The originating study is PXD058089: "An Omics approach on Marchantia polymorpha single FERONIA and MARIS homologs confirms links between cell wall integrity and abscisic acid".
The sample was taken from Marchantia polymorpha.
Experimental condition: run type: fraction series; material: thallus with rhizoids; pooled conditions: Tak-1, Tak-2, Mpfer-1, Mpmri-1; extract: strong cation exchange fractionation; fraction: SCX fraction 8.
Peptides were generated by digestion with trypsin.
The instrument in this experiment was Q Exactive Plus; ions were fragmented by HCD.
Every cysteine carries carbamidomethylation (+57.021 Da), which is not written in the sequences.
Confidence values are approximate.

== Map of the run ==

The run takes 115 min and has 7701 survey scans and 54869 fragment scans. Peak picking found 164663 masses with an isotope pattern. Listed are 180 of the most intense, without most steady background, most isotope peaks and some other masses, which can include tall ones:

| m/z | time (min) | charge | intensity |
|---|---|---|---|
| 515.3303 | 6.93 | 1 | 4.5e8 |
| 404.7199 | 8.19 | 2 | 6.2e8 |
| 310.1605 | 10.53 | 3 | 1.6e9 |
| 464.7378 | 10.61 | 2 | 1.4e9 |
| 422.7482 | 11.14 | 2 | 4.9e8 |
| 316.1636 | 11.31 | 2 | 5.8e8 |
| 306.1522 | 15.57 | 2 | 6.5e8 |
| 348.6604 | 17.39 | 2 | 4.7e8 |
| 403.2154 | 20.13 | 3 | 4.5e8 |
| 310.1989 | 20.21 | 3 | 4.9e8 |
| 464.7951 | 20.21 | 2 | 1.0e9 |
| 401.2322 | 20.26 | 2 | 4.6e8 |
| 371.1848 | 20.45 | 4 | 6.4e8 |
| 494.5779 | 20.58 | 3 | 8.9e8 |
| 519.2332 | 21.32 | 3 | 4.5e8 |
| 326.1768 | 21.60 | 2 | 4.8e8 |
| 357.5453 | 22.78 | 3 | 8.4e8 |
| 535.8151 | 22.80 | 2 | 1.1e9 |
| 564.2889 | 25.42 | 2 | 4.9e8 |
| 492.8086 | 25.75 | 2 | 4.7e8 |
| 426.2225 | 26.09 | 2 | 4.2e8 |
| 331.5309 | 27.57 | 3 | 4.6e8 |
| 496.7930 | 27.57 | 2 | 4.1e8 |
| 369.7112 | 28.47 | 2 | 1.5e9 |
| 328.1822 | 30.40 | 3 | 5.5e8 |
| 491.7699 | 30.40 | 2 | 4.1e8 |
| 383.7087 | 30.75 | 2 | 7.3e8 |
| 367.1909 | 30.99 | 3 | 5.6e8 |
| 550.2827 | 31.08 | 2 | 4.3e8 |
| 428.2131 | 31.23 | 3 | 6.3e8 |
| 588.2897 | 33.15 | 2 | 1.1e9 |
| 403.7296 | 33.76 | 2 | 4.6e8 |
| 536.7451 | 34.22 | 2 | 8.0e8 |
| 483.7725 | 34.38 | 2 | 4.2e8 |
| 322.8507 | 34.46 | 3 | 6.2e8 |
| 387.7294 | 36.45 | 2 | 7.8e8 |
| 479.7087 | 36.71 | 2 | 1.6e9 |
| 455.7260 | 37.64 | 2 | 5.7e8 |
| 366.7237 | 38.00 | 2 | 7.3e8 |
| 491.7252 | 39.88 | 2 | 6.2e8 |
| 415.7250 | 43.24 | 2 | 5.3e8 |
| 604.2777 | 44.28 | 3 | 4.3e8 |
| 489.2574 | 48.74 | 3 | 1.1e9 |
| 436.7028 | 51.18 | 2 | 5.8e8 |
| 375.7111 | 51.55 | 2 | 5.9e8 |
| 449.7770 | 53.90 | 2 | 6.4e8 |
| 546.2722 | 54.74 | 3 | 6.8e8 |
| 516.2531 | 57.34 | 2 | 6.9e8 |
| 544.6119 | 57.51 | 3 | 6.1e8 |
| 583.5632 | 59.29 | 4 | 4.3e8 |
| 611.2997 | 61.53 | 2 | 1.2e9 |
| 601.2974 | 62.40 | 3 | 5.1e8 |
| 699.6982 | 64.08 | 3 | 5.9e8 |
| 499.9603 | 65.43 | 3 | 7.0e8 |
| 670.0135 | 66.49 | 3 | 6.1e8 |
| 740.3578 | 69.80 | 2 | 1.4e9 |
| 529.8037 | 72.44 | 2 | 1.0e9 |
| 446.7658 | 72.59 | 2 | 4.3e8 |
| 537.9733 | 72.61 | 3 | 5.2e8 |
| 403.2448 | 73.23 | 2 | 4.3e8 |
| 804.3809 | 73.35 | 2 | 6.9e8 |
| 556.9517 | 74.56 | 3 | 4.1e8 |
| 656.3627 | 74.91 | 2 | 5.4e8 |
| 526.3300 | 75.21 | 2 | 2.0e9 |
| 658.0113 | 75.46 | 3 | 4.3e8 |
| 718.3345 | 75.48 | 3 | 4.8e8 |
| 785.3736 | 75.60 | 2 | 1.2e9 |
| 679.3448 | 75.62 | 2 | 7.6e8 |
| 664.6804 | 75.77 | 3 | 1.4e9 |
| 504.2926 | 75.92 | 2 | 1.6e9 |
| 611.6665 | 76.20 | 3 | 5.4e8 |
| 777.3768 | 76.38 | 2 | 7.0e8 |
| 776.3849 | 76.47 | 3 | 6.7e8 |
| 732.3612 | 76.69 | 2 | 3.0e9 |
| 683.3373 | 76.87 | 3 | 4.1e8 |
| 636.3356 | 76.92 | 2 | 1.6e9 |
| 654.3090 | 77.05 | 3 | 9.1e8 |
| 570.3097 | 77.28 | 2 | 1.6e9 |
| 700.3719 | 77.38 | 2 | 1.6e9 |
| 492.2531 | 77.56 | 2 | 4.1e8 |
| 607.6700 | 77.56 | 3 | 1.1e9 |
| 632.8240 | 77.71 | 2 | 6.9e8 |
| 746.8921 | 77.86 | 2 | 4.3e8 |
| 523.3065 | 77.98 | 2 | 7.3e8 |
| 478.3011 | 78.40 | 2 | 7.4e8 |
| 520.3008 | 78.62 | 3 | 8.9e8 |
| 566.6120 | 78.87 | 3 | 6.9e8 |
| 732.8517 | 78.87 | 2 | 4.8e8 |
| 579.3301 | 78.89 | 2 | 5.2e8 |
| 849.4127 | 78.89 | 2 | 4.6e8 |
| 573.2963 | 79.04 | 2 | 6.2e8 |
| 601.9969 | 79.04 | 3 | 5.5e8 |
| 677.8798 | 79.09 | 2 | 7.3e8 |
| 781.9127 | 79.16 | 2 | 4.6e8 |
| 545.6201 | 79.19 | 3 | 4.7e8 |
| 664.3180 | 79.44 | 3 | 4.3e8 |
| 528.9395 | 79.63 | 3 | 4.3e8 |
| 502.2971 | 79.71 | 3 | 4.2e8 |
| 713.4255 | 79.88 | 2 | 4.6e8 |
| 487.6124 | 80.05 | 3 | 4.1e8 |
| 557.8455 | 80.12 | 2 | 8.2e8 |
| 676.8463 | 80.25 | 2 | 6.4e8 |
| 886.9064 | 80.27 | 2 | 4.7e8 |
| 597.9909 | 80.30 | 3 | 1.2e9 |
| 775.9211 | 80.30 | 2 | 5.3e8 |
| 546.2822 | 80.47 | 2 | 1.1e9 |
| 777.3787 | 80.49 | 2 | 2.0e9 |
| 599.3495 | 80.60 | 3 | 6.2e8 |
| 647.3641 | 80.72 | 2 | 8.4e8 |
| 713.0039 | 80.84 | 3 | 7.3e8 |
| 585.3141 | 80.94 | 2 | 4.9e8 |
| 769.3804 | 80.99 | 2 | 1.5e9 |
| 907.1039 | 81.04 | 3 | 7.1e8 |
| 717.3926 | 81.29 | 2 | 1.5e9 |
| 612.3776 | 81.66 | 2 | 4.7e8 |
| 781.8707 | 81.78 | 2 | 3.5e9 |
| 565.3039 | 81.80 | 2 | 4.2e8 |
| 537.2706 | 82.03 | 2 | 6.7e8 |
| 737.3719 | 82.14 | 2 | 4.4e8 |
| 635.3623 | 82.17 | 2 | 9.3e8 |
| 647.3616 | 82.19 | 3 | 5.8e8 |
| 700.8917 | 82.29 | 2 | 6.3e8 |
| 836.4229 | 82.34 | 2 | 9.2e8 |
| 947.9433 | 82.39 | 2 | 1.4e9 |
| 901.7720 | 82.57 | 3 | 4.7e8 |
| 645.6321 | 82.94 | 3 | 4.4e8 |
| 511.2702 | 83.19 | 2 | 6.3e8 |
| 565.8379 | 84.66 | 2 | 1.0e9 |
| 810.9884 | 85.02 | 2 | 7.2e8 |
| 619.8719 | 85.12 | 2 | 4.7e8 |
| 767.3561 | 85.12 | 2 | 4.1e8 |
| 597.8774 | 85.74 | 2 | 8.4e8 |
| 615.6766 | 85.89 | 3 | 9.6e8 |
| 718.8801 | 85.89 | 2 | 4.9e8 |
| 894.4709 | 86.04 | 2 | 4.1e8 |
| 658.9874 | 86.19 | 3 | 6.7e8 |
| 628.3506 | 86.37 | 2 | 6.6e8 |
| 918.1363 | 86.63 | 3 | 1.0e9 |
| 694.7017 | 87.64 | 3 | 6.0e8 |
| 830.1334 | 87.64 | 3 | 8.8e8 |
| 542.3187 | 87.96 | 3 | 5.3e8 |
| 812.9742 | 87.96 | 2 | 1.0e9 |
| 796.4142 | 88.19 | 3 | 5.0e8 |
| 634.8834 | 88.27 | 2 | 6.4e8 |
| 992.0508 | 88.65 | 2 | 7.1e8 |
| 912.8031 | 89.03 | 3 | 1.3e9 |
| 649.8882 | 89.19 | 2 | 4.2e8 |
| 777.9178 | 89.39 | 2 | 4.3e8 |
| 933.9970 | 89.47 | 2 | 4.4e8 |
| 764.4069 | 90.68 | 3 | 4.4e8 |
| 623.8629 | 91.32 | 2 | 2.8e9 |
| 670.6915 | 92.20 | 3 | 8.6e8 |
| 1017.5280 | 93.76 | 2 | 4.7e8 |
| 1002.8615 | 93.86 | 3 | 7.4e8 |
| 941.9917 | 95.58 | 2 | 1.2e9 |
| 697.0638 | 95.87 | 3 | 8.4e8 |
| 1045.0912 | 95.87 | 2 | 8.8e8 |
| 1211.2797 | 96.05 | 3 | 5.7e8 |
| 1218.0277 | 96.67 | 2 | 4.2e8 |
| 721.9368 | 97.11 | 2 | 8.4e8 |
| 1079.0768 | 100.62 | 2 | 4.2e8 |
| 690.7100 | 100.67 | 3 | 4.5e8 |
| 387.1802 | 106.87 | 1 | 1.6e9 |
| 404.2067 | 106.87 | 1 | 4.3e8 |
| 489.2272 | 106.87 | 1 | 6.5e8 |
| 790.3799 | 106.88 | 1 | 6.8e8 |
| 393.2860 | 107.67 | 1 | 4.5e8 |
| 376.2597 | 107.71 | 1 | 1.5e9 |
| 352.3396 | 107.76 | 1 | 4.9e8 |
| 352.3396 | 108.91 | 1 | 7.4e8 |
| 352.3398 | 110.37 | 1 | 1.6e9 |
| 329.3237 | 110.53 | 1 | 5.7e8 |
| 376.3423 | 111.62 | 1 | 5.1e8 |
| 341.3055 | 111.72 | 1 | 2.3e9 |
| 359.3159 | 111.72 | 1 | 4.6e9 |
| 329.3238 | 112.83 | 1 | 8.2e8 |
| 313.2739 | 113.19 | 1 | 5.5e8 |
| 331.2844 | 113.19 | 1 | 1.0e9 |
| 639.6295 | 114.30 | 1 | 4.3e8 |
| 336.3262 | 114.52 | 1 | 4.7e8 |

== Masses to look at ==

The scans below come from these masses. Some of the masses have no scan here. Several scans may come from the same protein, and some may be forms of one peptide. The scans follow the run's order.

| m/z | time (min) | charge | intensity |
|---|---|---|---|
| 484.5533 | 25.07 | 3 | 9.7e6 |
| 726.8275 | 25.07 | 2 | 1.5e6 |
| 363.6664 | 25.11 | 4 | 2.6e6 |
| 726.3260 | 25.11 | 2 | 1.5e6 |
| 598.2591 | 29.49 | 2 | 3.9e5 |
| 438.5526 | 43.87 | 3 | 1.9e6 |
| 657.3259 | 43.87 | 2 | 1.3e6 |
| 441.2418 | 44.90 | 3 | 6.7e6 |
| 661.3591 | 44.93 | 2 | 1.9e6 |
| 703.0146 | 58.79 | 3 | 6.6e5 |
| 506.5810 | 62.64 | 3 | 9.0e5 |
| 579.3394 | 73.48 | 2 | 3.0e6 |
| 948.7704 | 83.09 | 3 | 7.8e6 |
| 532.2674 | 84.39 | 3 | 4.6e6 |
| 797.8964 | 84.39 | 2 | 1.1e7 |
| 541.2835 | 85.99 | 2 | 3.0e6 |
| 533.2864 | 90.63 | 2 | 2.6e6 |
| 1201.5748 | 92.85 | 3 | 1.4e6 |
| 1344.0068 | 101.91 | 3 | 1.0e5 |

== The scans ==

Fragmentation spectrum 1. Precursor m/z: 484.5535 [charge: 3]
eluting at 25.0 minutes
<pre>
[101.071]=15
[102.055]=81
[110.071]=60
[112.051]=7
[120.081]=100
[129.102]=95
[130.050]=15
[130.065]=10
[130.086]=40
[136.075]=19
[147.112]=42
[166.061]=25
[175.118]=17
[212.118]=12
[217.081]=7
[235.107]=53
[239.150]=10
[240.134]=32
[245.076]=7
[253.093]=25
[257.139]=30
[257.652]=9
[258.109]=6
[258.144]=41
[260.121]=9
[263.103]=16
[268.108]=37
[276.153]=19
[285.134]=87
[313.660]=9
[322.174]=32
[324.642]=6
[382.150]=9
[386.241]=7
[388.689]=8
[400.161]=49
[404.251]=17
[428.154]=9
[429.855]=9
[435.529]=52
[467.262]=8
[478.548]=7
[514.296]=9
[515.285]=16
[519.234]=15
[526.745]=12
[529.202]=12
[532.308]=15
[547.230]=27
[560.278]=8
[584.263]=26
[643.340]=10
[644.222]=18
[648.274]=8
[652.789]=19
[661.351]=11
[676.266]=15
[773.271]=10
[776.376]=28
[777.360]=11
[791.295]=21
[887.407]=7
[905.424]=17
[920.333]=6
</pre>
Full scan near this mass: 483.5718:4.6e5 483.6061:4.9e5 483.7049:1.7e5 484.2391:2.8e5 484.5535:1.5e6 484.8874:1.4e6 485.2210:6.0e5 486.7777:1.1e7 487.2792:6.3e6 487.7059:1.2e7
Assignment: FHDFEDEQKEK (firm, 99%)
Ion assignments: y1 at 147.112, y2 at 276.153, y3 at 404.251, y4 at 532.308, y5 at 661.351, y6 at 776.376, y6²⁺ at 388.689, y7 at 905.424, y8²⁺ at 526.745, y9²⁺ at 584.263, y10²⁺ at 652.789, y10³⁺ at 435.529, b2 at 285.134, b3 at 400.161, b4 at 547.230, b5 at 676.266, b6 at 791.295, b7 at 920.333, y1-H2O at 129.102, y1-NH3 at 130.086, y2-H2O at 258.144, y3-H2O at 386.241, y4-H2O at 514.296, y4-NH3 at 515.285, y4-H2O²⁺ at 257.652, y5-H2O at 643.340, y5-H2O²⁺ at 322.174, y7-H2O at 887.407, b3-H2O at 382.150, a2 at 257.139, a4 at 519.234, a5 at 648.274, parent-H2O³⁺ at 478.548, internal-ED-CO at 217.081, internal-DF-CO at 235.107, internal-ED at 245.076, internal-HD at 253.093, internal-EQ at 258.109, internal-DF at 263.103, internal-HDFE at 529.202, Q immonium at 101.071, E immonium at 102.055, H immonium at 110.071, F immonium at 120.081

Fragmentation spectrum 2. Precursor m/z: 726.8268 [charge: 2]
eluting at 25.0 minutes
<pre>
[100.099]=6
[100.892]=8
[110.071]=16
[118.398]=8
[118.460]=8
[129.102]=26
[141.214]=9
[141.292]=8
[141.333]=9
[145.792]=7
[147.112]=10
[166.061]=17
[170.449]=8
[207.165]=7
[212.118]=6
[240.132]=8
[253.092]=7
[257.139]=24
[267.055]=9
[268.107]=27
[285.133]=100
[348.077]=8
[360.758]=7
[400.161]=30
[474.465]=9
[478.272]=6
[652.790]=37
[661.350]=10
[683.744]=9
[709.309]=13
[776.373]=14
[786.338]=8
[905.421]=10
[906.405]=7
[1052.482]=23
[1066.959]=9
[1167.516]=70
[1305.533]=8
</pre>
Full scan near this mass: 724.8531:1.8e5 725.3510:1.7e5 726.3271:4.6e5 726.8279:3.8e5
Assignment: FHDFEDEQKEK via the M+1 peak (firm, 99%)
Ion assignments: y1 at 147.112, y5 at 661.350, y6 at 776.373, y7 at 905.421, y8 at 1052.482, y9 at 1167.516, y10²⁺ at 652.790, b2 at 285.133, b3 at 400.161, b10 at 1305.533, y1-H2O at 129.102, a2 at 257.139, internal-HD at 253.092, H immonium at 110.071

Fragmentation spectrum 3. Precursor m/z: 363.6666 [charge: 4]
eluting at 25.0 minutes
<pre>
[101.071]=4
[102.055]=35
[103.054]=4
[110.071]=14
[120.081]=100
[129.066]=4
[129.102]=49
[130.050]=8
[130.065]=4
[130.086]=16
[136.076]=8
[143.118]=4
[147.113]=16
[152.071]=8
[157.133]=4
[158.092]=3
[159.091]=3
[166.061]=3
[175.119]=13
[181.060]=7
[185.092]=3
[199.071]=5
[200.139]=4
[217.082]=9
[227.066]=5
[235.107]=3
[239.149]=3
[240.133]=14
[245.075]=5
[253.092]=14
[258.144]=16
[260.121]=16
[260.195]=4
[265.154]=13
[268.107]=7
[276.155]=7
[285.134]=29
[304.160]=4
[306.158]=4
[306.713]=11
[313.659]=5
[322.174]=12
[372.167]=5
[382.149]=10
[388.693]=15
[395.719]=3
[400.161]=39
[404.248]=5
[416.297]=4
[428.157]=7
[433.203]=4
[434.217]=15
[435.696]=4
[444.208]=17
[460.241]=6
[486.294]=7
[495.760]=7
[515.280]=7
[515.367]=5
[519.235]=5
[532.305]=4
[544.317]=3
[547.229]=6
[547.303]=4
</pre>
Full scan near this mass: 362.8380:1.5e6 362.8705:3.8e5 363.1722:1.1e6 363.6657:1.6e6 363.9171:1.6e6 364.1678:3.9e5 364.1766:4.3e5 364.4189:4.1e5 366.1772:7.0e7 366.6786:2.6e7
The same neutral mass as scan 1, in a different charge state and at about the same time. Recurring here: scan 1's b2, b3, b4, y1, y2, y3, y4 and y6²⁺.
Assignment: FHDFEDEQKEK (firm, 99%)
Ion assignments: y1 at 147.113, y2 at 276.155, y3 at 404.248, y4 at 532.305, y6²⁺ at 388.693, b2 at 285.134, b3 at 400.161, b4 at 547.229, y1-H2O at 129.102, y1-NH3 at 130.086, y2-H2O at 258.144, y4-NH3 at 515.280, y5-H2O²⁺ at 322.174, y7-H2O²⁺ at 444.208, b3-H2O at 382.149, a3 at 372.167, a4 at 519.235, internal-ED-CO at 217.082, internal-ED-H2O at 227.066, internal-ED at 245.075, internal-HD at 253.092, Q immonium at 101.071, E immonium at 102.055, H immonium at 110.071, F immonium at 120.081

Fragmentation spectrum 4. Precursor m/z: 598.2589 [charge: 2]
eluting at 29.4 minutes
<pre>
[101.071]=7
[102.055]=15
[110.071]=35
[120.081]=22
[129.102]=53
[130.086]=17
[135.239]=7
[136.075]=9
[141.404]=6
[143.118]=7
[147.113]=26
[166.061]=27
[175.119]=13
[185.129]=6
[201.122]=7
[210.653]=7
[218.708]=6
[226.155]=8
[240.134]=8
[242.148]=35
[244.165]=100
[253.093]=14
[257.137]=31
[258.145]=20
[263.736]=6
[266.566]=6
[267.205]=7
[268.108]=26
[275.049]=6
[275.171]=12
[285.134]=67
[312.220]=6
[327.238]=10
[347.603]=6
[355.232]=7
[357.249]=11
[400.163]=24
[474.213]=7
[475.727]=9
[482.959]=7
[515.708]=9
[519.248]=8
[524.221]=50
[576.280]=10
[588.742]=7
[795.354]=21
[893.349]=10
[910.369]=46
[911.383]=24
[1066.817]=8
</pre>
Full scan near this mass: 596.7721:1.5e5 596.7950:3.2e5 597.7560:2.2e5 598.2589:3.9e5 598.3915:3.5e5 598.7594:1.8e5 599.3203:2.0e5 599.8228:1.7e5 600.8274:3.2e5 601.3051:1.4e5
Assignment: FHDFEDEQK via the M+1 peak (firm, 99%)
Ion assignments: y1 at 147.113, y2 at 275.171, y4 at 519.248, y6 at 795.354, y7 at 910.369, y8²⁺ at 524.221, b2 at 285.134, b3 at 400.163, y1-H2O at 129.102, y1-NH3 at 130.086, y2-NH3 at 258.145, y7-NH3 at 893.349, b8-H2O²⁺ at 515.708, a2 at 257.137, parent-H2O²⁺ at 588.742, internal-HD at 253.093, Q immonium at 101.071, E immonium at 102.055, H immonium at 110.071, F immonium at 120.081

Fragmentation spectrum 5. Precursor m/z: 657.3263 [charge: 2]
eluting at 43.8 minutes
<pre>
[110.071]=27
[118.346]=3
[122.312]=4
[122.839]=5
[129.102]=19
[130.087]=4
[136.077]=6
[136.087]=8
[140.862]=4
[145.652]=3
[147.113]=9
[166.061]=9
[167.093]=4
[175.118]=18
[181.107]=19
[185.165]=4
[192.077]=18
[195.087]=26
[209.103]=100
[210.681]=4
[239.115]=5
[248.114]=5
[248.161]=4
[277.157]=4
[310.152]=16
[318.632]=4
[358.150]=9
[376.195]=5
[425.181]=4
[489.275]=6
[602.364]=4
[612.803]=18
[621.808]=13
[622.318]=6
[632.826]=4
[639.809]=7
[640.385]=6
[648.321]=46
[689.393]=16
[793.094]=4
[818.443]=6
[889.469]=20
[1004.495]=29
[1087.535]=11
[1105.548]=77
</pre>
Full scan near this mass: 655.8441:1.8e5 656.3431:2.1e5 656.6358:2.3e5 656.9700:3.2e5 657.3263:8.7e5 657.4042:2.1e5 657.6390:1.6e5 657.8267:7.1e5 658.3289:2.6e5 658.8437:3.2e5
Assignment: AHTDAESLLNSR (firm, 99%)
Ion assignments: y1 at 175.118, y3 at 376.195, y4 at 489.275, y5 at 602.364, y6 at 689.393, y7 at 818.443, y8 at 889.469, y9 at 1004.495, y10 at 1105.548, y11²⁺ at 621.808, b2 at 209.103, b3 at 310.152, b4 at 425.181, y10-H2O at 1087.535, y11-H2O²⁺ at 612.803, a2 at 181.107, parent-H2O²⁺ at 648.321, internal-HT at 239.115, H immonium at 110.071

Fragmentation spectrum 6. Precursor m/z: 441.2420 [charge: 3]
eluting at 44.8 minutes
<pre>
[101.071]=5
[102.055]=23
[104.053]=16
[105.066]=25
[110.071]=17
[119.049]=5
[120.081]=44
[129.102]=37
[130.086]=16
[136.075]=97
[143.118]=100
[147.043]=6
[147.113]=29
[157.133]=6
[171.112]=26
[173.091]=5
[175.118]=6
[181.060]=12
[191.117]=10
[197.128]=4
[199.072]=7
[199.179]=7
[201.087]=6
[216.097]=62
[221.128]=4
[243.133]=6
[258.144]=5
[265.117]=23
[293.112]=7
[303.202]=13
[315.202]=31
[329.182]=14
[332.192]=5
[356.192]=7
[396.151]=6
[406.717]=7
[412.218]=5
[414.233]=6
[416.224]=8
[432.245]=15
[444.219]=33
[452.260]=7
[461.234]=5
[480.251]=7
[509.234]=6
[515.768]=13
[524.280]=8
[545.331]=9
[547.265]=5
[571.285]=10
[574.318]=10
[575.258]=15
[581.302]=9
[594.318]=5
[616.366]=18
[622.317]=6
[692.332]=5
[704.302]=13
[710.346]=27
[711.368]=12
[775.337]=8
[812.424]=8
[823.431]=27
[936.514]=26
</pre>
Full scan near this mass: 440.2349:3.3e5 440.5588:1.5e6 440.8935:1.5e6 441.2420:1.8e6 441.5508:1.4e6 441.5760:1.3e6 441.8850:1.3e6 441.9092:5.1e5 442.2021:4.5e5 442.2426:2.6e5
Assignment: AVSQLLEEHPAK (firm, 99%)
Ion assignments: y1 at 147.113, y3 at 315.202, y4 at 452.260, y5 at 581.302, y6 at 710.346, y7 at 823.431, y7²⁺ at 412.218, y8 at 936.514, b2 at 171.112, b3 at 258.144, y1-H2O at 129.102, y1-NH3 at 130.086, y6-H2O at 692.332, y9-NH3²⁺ at 524.280, a2 at 143.118, internal-SQL at 329.182, internal-EEH at 396.151, internal-LEEH at 509.234, Q immonium at 101.071, E immonium at 102.055, H immonium at 110.071
Likely interfering peptide: SRAEMEALEGVK (3+), giving y3 at 303.202, y4 at 432.245, b4 at 444.219, y5 at 545.331, b5 at 575.258, y6 at 616.366, b6 at 704.302, b7 at 775.337

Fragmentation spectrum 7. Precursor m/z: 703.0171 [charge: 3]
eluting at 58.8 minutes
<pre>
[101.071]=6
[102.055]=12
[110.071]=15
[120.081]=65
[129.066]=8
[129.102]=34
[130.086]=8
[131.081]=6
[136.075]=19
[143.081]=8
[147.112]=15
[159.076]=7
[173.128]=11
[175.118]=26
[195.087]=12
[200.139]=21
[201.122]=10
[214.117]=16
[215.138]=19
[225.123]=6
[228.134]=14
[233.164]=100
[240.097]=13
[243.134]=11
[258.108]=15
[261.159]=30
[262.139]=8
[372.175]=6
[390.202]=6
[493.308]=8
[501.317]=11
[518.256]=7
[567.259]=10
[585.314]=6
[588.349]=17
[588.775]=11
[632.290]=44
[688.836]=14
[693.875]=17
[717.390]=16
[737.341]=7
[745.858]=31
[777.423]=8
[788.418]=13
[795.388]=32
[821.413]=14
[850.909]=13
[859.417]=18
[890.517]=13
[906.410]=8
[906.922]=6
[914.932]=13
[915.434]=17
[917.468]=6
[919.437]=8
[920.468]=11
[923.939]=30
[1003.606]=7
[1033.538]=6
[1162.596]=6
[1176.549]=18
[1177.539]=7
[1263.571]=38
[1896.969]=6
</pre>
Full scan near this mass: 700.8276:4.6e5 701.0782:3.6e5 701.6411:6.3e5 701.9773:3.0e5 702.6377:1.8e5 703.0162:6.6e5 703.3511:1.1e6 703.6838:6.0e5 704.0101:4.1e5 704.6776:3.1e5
Assignment: FIEQVNISGSDEAESPTKR (firm, 99%)
Ion assignments: y1 at 175.118, y4 at 501.317, y5 at 588.349, y6 at 717.390, y7 at 788.418, y8 at 917.468, y11 at 1176.549, y11²⁺ at 588.775, y12 at 1263.571, y12²⁺ at 632.290, y13²⁺ at 688.836, y14²⁺ at 745.858, y15²⁺ at 795.388, y16²⁺ at 859.417, y17²⁺ at 923.939, b2 at 261.159, b3 at 390.202, b4 at 518.256, y14-NH3²⁺ at 737.341, y16-NH3²⁺ at 850.909, y17-H2O²⁺ at 914.932, y17-NH3²⁺ at 915.434, a2 at 233.164, internal-IS-CO at 173.128, internal-QV-CO at 200.139, internal-IS at 201.122, internal-VN at 214.117, internal-IE-CO at 215.138, internal-IE-H2O at 225.123, internal-QV at 228.134, internal-EQ-H2O at 240.097, internal-IE at 243.134, internal-EQ at 258.108, Q immonium at 101.071, E immonium at 102.055, F immonium at 120.081

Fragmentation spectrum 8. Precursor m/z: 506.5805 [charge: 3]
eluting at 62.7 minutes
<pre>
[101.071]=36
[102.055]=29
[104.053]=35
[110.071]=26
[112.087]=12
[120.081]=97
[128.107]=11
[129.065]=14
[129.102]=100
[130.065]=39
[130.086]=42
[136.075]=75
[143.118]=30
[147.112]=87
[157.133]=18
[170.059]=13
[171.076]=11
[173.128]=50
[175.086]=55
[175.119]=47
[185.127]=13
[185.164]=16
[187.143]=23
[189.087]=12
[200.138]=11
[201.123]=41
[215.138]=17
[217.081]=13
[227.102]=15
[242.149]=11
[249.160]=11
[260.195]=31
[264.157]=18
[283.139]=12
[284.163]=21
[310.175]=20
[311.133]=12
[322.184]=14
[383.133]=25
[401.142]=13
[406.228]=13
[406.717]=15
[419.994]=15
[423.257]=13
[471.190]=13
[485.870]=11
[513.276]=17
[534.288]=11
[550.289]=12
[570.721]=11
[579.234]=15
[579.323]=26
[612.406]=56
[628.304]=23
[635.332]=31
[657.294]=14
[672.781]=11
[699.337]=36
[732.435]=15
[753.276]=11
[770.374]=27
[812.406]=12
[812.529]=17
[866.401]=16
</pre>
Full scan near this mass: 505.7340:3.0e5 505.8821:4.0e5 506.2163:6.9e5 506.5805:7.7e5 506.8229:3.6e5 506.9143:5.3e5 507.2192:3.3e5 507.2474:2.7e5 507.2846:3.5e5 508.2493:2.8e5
Assignment: unassigned

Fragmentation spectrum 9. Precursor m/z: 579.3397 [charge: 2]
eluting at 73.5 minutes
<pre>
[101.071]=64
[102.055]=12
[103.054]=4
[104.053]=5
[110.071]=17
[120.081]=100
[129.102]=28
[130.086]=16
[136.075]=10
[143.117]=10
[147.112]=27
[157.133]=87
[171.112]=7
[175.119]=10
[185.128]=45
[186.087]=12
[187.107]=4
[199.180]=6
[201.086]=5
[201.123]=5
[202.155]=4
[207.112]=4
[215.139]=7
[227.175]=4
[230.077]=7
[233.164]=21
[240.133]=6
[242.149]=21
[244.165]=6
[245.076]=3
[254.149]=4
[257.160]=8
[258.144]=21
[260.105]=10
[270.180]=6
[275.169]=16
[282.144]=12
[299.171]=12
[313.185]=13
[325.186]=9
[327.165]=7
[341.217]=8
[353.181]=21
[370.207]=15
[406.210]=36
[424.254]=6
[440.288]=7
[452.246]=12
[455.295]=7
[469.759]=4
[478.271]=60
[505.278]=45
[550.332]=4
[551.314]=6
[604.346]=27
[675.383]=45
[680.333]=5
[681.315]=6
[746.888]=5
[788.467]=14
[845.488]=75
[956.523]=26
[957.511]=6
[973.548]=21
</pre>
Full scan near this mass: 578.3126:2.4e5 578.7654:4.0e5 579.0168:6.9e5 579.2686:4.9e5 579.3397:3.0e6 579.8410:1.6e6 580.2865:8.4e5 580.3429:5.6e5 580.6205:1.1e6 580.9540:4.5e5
Assignment: ALQGLAVVMQK (firm, 99%)
Ion assignments: y1 at 147.112, y2 at 275.169, y3 at 406.210, y4 at 505.278, y5 at 604.346, y6 at 675.383, y7 at 788.467, y8 at 845.488, y9 at 973.548, b2 at 185.128, b3 at 313.185, b4 at 370.207, y1-H2O at 129.102, y1-NH3 at 130.086, y2-H2O at 257.160, y2-NH3 at 258.144, y9-NH3 at 956.523, b4-NH3 at 353.181, a2 at 157.133, internal-GL-CO at 143.117, internal-GL at 171.112, internal-QG at 186.087, internal-LQ at 242.149, internal-MQ at 260.105, internal-AVV at 270.180, internal-LQG at 299.171, internal-GLAV at 341.217, Q immonium at 101.071, M immonium at 104.053

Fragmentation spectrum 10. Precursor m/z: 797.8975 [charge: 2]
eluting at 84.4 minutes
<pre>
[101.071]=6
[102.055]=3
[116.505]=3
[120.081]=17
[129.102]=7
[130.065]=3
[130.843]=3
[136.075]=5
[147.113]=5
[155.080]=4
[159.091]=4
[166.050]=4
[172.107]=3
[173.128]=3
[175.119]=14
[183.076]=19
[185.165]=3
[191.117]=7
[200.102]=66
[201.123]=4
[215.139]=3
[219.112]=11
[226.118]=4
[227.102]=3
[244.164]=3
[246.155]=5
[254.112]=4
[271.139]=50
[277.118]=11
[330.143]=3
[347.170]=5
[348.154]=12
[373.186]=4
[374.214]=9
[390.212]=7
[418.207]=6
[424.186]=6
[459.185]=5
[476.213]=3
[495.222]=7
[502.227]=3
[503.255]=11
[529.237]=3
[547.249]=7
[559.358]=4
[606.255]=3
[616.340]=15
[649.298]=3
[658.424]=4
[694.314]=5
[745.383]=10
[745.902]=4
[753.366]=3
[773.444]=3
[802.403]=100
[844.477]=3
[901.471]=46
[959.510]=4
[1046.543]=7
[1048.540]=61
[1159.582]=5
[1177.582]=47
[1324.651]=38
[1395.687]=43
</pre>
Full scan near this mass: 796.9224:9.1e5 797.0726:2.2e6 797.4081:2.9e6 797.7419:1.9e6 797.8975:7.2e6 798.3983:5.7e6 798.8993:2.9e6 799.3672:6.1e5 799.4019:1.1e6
Assignment: AQAFEFVGELEQAR (firm, 99%)
Ion assignments: y1 at 175.119, y2 at 246.155, y3 at 374.214, y4 at 503.255, y5 at 616.340, y6 at 745.383, y7 at 802.403, y8 at 901.471, y9 at 1048.540, y10 at 1177.582, y11 at 1324.651, y12 at 1395.687, b2 at 200.102, b3 at 271.139, b4 at 418.207, b5 at 547.249, b6 at 694.314, y10-H2O at 1159.582, y13-H2O²⁺ at 753.366, b2-NH3 at 183.076, b3-NH3 at 254.112, b5-H2O at 529.237, a2 at 172.107, a4 at 390.212, internal-AF-CO at 191.117, internal-AF at 219.112, internal-FE at 277.118, internal-AFE-H2O at 330.143, internal-QAF at 347.170, internal-AFE at 348.154, internal-FEF at 424.186, internal-QAFE at 476.213, internal-AFEF at 495.222, Q immonium at 101.071, E immonium at 102.055, F immonium at 120.081
Likely interfering peptide: QKLEQCLADGSLSDADVASLLR (3+), giving y5 at 559.358, y6 at 658.424, y7 at 773.444, y9 at 959.510, y10 at 1046.543

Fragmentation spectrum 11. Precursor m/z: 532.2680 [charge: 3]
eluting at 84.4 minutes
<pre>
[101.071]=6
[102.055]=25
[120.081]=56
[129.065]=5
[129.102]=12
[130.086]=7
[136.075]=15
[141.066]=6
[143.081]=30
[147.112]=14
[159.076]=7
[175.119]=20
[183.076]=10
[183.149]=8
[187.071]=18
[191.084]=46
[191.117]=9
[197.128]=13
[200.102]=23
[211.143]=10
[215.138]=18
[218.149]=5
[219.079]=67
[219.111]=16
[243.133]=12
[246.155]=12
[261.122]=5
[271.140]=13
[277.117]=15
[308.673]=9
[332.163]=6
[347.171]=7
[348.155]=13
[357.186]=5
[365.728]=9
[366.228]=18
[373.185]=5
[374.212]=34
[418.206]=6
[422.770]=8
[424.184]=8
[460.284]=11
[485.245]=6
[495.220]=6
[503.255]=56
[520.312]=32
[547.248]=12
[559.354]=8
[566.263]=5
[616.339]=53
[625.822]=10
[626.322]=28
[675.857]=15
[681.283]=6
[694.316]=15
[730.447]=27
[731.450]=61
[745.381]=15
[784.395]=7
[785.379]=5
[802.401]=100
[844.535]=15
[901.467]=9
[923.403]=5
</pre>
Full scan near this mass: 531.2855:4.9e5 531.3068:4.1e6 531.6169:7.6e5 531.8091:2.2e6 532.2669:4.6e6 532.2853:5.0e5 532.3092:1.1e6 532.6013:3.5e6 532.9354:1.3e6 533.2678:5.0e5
Same neutral mass as scan 10, at another charge and at about the same time. The peaks in common include scan 10's y1, y2, y3, y4, y5, y6, y7 and y8.
Assignment: AQAFEFVGELEQAR (firm, 99%)
Ion assignments: y1 at 175.119, y2 at 246.155, y3 at 374.212, y4 at 503.255, y5 at 616.339, y5²⁺ at 308.673, y6 at 745.381, y7 at 802.401, y8 at 901.467, b2 at 200.102, b3 at 271.140, b4 at 418.206, b5 at 547.248, b6 at 694.316, y3-NH3 at 357.186, y4-H2O at 485.245, y7-H2O at 784.395, y7-NH3 at 785.379, b2-NH3 at 183.076, internal-GE-CO at 159.076, internal-GE at 187.071, internal-AF-CO at 191.117, internal-EL-CO at 215.138, internal-AF at 219.111, internal-EL at 243.133, internal-FE at 277.117, internal-QAF at 347.171, internal-AFE at 348.155, internal-FEF at 424.184, internal-AFEF at 495.220, Q immonium at 101.071, E immonium at 102.055, F immonium at 120.081

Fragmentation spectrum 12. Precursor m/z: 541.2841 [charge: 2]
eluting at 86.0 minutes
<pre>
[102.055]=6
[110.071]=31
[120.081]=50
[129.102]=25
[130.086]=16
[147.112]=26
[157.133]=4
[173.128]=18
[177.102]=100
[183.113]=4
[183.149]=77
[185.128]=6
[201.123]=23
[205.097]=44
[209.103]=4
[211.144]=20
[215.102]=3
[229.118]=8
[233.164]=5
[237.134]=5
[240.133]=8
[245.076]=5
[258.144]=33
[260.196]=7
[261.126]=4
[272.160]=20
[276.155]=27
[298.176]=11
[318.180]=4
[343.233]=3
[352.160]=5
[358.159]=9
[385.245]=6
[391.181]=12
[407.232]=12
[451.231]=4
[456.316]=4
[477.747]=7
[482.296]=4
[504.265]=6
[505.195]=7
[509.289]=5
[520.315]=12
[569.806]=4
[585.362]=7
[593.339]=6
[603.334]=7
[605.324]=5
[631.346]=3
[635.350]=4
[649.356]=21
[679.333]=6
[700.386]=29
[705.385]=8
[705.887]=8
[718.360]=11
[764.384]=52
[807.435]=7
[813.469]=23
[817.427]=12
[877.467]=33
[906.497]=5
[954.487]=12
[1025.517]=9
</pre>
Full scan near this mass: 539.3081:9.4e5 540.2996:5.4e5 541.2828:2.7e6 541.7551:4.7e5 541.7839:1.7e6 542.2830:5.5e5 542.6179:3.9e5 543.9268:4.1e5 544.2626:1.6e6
Assignment: GFLDELM[+15.9949]LK (firm, 99%)
Ion assignments: y1 at 147.112, y2 at 260.196, y3 at 407.232, y4 at 520.315, y5 at 649.356, y6 at 764.384, y7 at 877.467, b2 at 205.097, b3 at 318.180, y1-H2O at 129.102, y1-NH3 at 130.086, y3-CH4SO at 343.233, y4-CH4SO at 456.316, y5-CH4SO at 585.362, y5-H2O at 631.346, y6-CH4SO at 700.386, y7-CH4SO at 813.469, a2 at 177.102, internal-LD-CO at 201.123, internal-LD at 229.118, internal-DE at 245.076, internal-LM[+15.9949] at 261.126, internal-LDE at 358.159, internal-DELM[+15.9949] at 505.195, E immonium at 102.055, F immonium at 120.081

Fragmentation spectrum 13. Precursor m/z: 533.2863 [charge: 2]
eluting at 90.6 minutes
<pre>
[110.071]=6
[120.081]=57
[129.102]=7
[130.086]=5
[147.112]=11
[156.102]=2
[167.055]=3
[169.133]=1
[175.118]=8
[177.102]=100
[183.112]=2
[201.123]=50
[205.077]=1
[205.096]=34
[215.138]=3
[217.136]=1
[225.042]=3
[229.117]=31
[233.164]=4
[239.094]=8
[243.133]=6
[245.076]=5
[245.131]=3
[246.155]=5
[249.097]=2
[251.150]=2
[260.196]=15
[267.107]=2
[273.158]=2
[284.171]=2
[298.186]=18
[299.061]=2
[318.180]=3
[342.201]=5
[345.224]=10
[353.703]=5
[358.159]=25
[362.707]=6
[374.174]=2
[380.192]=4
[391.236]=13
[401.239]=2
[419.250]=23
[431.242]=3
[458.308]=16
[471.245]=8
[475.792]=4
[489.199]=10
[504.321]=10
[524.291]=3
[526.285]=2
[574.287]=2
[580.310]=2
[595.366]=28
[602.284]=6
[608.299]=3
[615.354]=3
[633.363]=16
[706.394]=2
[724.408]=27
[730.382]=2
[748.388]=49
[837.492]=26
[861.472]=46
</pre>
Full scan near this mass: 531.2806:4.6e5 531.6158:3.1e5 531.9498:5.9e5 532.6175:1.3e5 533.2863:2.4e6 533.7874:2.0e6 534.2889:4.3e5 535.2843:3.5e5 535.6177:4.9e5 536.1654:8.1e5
Relative to scan 12, this peptide measures about 16.00 Da lighter. Shared peaks include that scan's b2, b3, y1 and y2. Moved by the same mass: that scan's y3 to 391.236, y4 to 504.321, y5 to 633.363, y6 to 748.388, y7 to 861.472.
Assignment: GFLDELMLK (firm, 99%)
Ion assignments: y1 at 147.112, y2 at 260.196, y3 at 391.236, y4 at 504.321, y5 at 633.363, y6 at 748.388, y7 at 861.472, y7²⁺ at 431.242, b2 at 205.096, b3 at 318.180, y1-H2O at 129.102, y1-NH3 at 130.086, y5-H2O at 615.354, y6-H2O at 730.382, a2 at 177.102, internal-LD-CO at 201.123, internal-EL-CO at 215.138, internal-LM-CO at 217.136, internal-LD at 229.117, internal-EL at 243.133, internal-DE at 245.076, internal-LM at 245.131, internal-LDE at 358.159, internal-ELM at 374.174, internal-LDEL at 471.245, internal-DELM at 489.199, F immonium at 120.081

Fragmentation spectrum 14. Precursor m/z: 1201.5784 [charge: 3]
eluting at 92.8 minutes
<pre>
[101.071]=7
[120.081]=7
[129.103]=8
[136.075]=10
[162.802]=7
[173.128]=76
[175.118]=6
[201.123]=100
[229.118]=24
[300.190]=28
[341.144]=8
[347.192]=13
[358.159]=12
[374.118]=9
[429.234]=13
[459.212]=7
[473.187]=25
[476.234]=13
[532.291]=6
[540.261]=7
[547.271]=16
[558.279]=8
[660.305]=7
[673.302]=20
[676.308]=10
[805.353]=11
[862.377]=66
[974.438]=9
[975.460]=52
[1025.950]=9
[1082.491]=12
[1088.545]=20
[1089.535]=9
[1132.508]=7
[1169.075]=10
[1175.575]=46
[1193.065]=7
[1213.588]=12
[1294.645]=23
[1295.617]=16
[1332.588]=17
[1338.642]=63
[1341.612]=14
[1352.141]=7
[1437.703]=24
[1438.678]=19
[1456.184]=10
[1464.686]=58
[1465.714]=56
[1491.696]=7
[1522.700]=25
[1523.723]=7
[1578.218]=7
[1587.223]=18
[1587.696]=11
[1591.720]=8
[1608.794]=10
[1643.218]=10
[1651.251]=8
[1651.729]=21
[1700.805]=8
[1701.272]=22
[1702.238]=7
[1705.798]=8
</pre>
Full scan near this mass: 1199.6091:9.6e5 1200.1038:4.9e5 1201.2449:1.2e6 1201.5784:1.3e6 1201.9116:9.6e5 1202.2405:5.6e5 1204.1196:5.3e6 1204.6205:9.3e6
Assignment: TVVEEDPQDYRPYLCQGLVYSIIGEEAEAEK via the M+2 peak (firm, 99%)
Ion assignments: y3 at 347.192, y4 at 476.234, y5 at 547.271, y6 at 676.308, y7 at 805.353, y8 at 862.377, y9 at 975.460, y10 at 1088.545, y11 at 1175.575, y12 at 1338.642, y13 at 1437.703, y22²⁺ at 1294.645, y23²⁺ at 1352.141, y25²⁺ at 1464.686, y28²⁺ at 1651.251, y29²⁺ at 1700.805, b2 at 201.123, b3 at 300.190, b4 at 429.234, b5 at 558.279, b6 at 673.302, b11 at 1332.588, b14 at 1705.798, b17²⁺ at 1025.950, b18²⁺ at 1082.491, y1-H2O at 129.103, y4-NH3 at 459.212, y25-NH3²⁺ at 1456.184, y27-NH3²⁺ at 1578.218, b5-H2O at 540.261, a2 at 173.128, internal-VE at 229.118, internal-DPQ at 341.144, internal-VEE at 358.159, internal-EED at 374.118, internal-VEED at 473.187, internal-PQDYR at 660.305, Q immonium at 101.071, Y immonium at 136.075

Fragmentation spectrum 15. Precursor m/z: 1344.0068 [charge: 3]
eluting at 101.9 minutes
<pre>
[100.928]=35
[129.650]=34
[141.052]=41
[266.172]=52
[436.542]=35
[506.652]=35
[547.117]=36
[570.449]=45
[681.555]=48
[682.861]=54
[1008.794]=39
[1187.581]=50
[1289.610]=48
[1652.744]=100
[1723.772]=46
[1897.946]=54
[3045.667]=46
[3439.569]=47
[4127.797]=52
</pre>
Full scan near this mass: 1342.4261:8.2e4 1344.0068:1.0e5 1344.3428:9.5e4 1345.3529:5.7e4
Assignment: unknown

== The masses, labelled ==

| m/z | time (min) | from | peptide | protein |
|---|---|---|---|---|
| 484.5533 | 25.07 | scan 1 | FHDFEDEQKEK | Ribokinase (A0A176VCF2) |
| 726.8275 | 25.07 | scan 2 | FHDFEDEQKEK via the M+1 peak | Ribokinase (A0A176VCF2) |
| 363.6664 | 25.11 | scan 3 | FHDFEDEQKEK | Ribokinase (A0A176VCF2) |
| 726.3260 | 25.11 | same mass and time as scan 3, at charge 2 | FHDFEDEQKEK | Ribokinase (A0A176VCF2) |
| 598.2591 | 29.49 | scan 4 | FHDFEDEQK via the M+1 peak | Ribokinase (A0A176VCF2) |
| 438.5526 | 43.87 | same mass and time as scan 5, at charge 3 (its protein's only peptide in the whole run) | AHTDAESLLNSR | Protein kinase domain-containing protein (A0A176VHC8) (rests on one peptide) |
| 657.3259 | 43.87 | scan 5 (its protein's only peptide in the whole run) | AHTDAESLLNSR | Protein kinase domain-containing protein (A0A176VHC8) (rests on one peptide) |
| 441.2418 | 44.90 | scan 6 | AVSQLLEEHPAK | Ribokinase (A0A176VCF2) |
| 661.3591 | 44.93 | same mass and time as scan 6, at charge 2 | AVSQLLEEHPAK | Ribokinase (A0A176VCF2) |
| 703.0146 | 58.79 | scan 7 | FIEQVNISGSDEAESPTKR | Ribokinase (A0A176VCF2) |
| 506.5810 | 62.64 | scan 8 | no label | - |
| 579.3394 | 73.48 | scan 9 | ALQGLAVVMQK | Uncharacterized protein (A0A176VHY4) |
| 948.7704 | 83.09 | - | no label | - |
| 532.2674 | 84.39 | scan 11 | AQAFEFVGELEQAR | Uncharacterized protein (A0A176VHY4) |
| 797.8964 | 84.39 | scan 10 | AQAFEFVGELEQAR | Uncharacterized protein (A0A176VHY4) |
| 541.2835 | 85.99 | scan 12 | GFLDELM[+15.9949]LK | Uncharacterized protein (A0A176VHY4) |
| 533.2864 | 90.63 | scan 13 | GFLDELMLK | Uncharacterized protein (A0A176VHY4) |
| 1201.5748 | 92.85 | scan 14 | TVVEEDPQDYRPYLCQGLVYSIIGEEAEAEK via the M+2 peak | Uncharacterized protein (A0A176VHY4) |
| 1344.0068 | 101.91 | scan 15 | no label | - |

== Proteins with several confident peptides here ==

- Scans 1, 2, 3, 4, 6 and 7: 4 peptides of Ribokinase (AXG93_2442s1030, A0A176VCF2). These scans cover residues 313-324, 333-351 and 362-372 of its 384 residues.
- Scans 9, 10, 11, 12, 13 and 14: 4 peptides of Uncharacterized protein (AXG93_2742s1040, A0A176VHY4). These scans cover residues 345-358, 374-384, 437-467 and 484-492 of its 538 residues.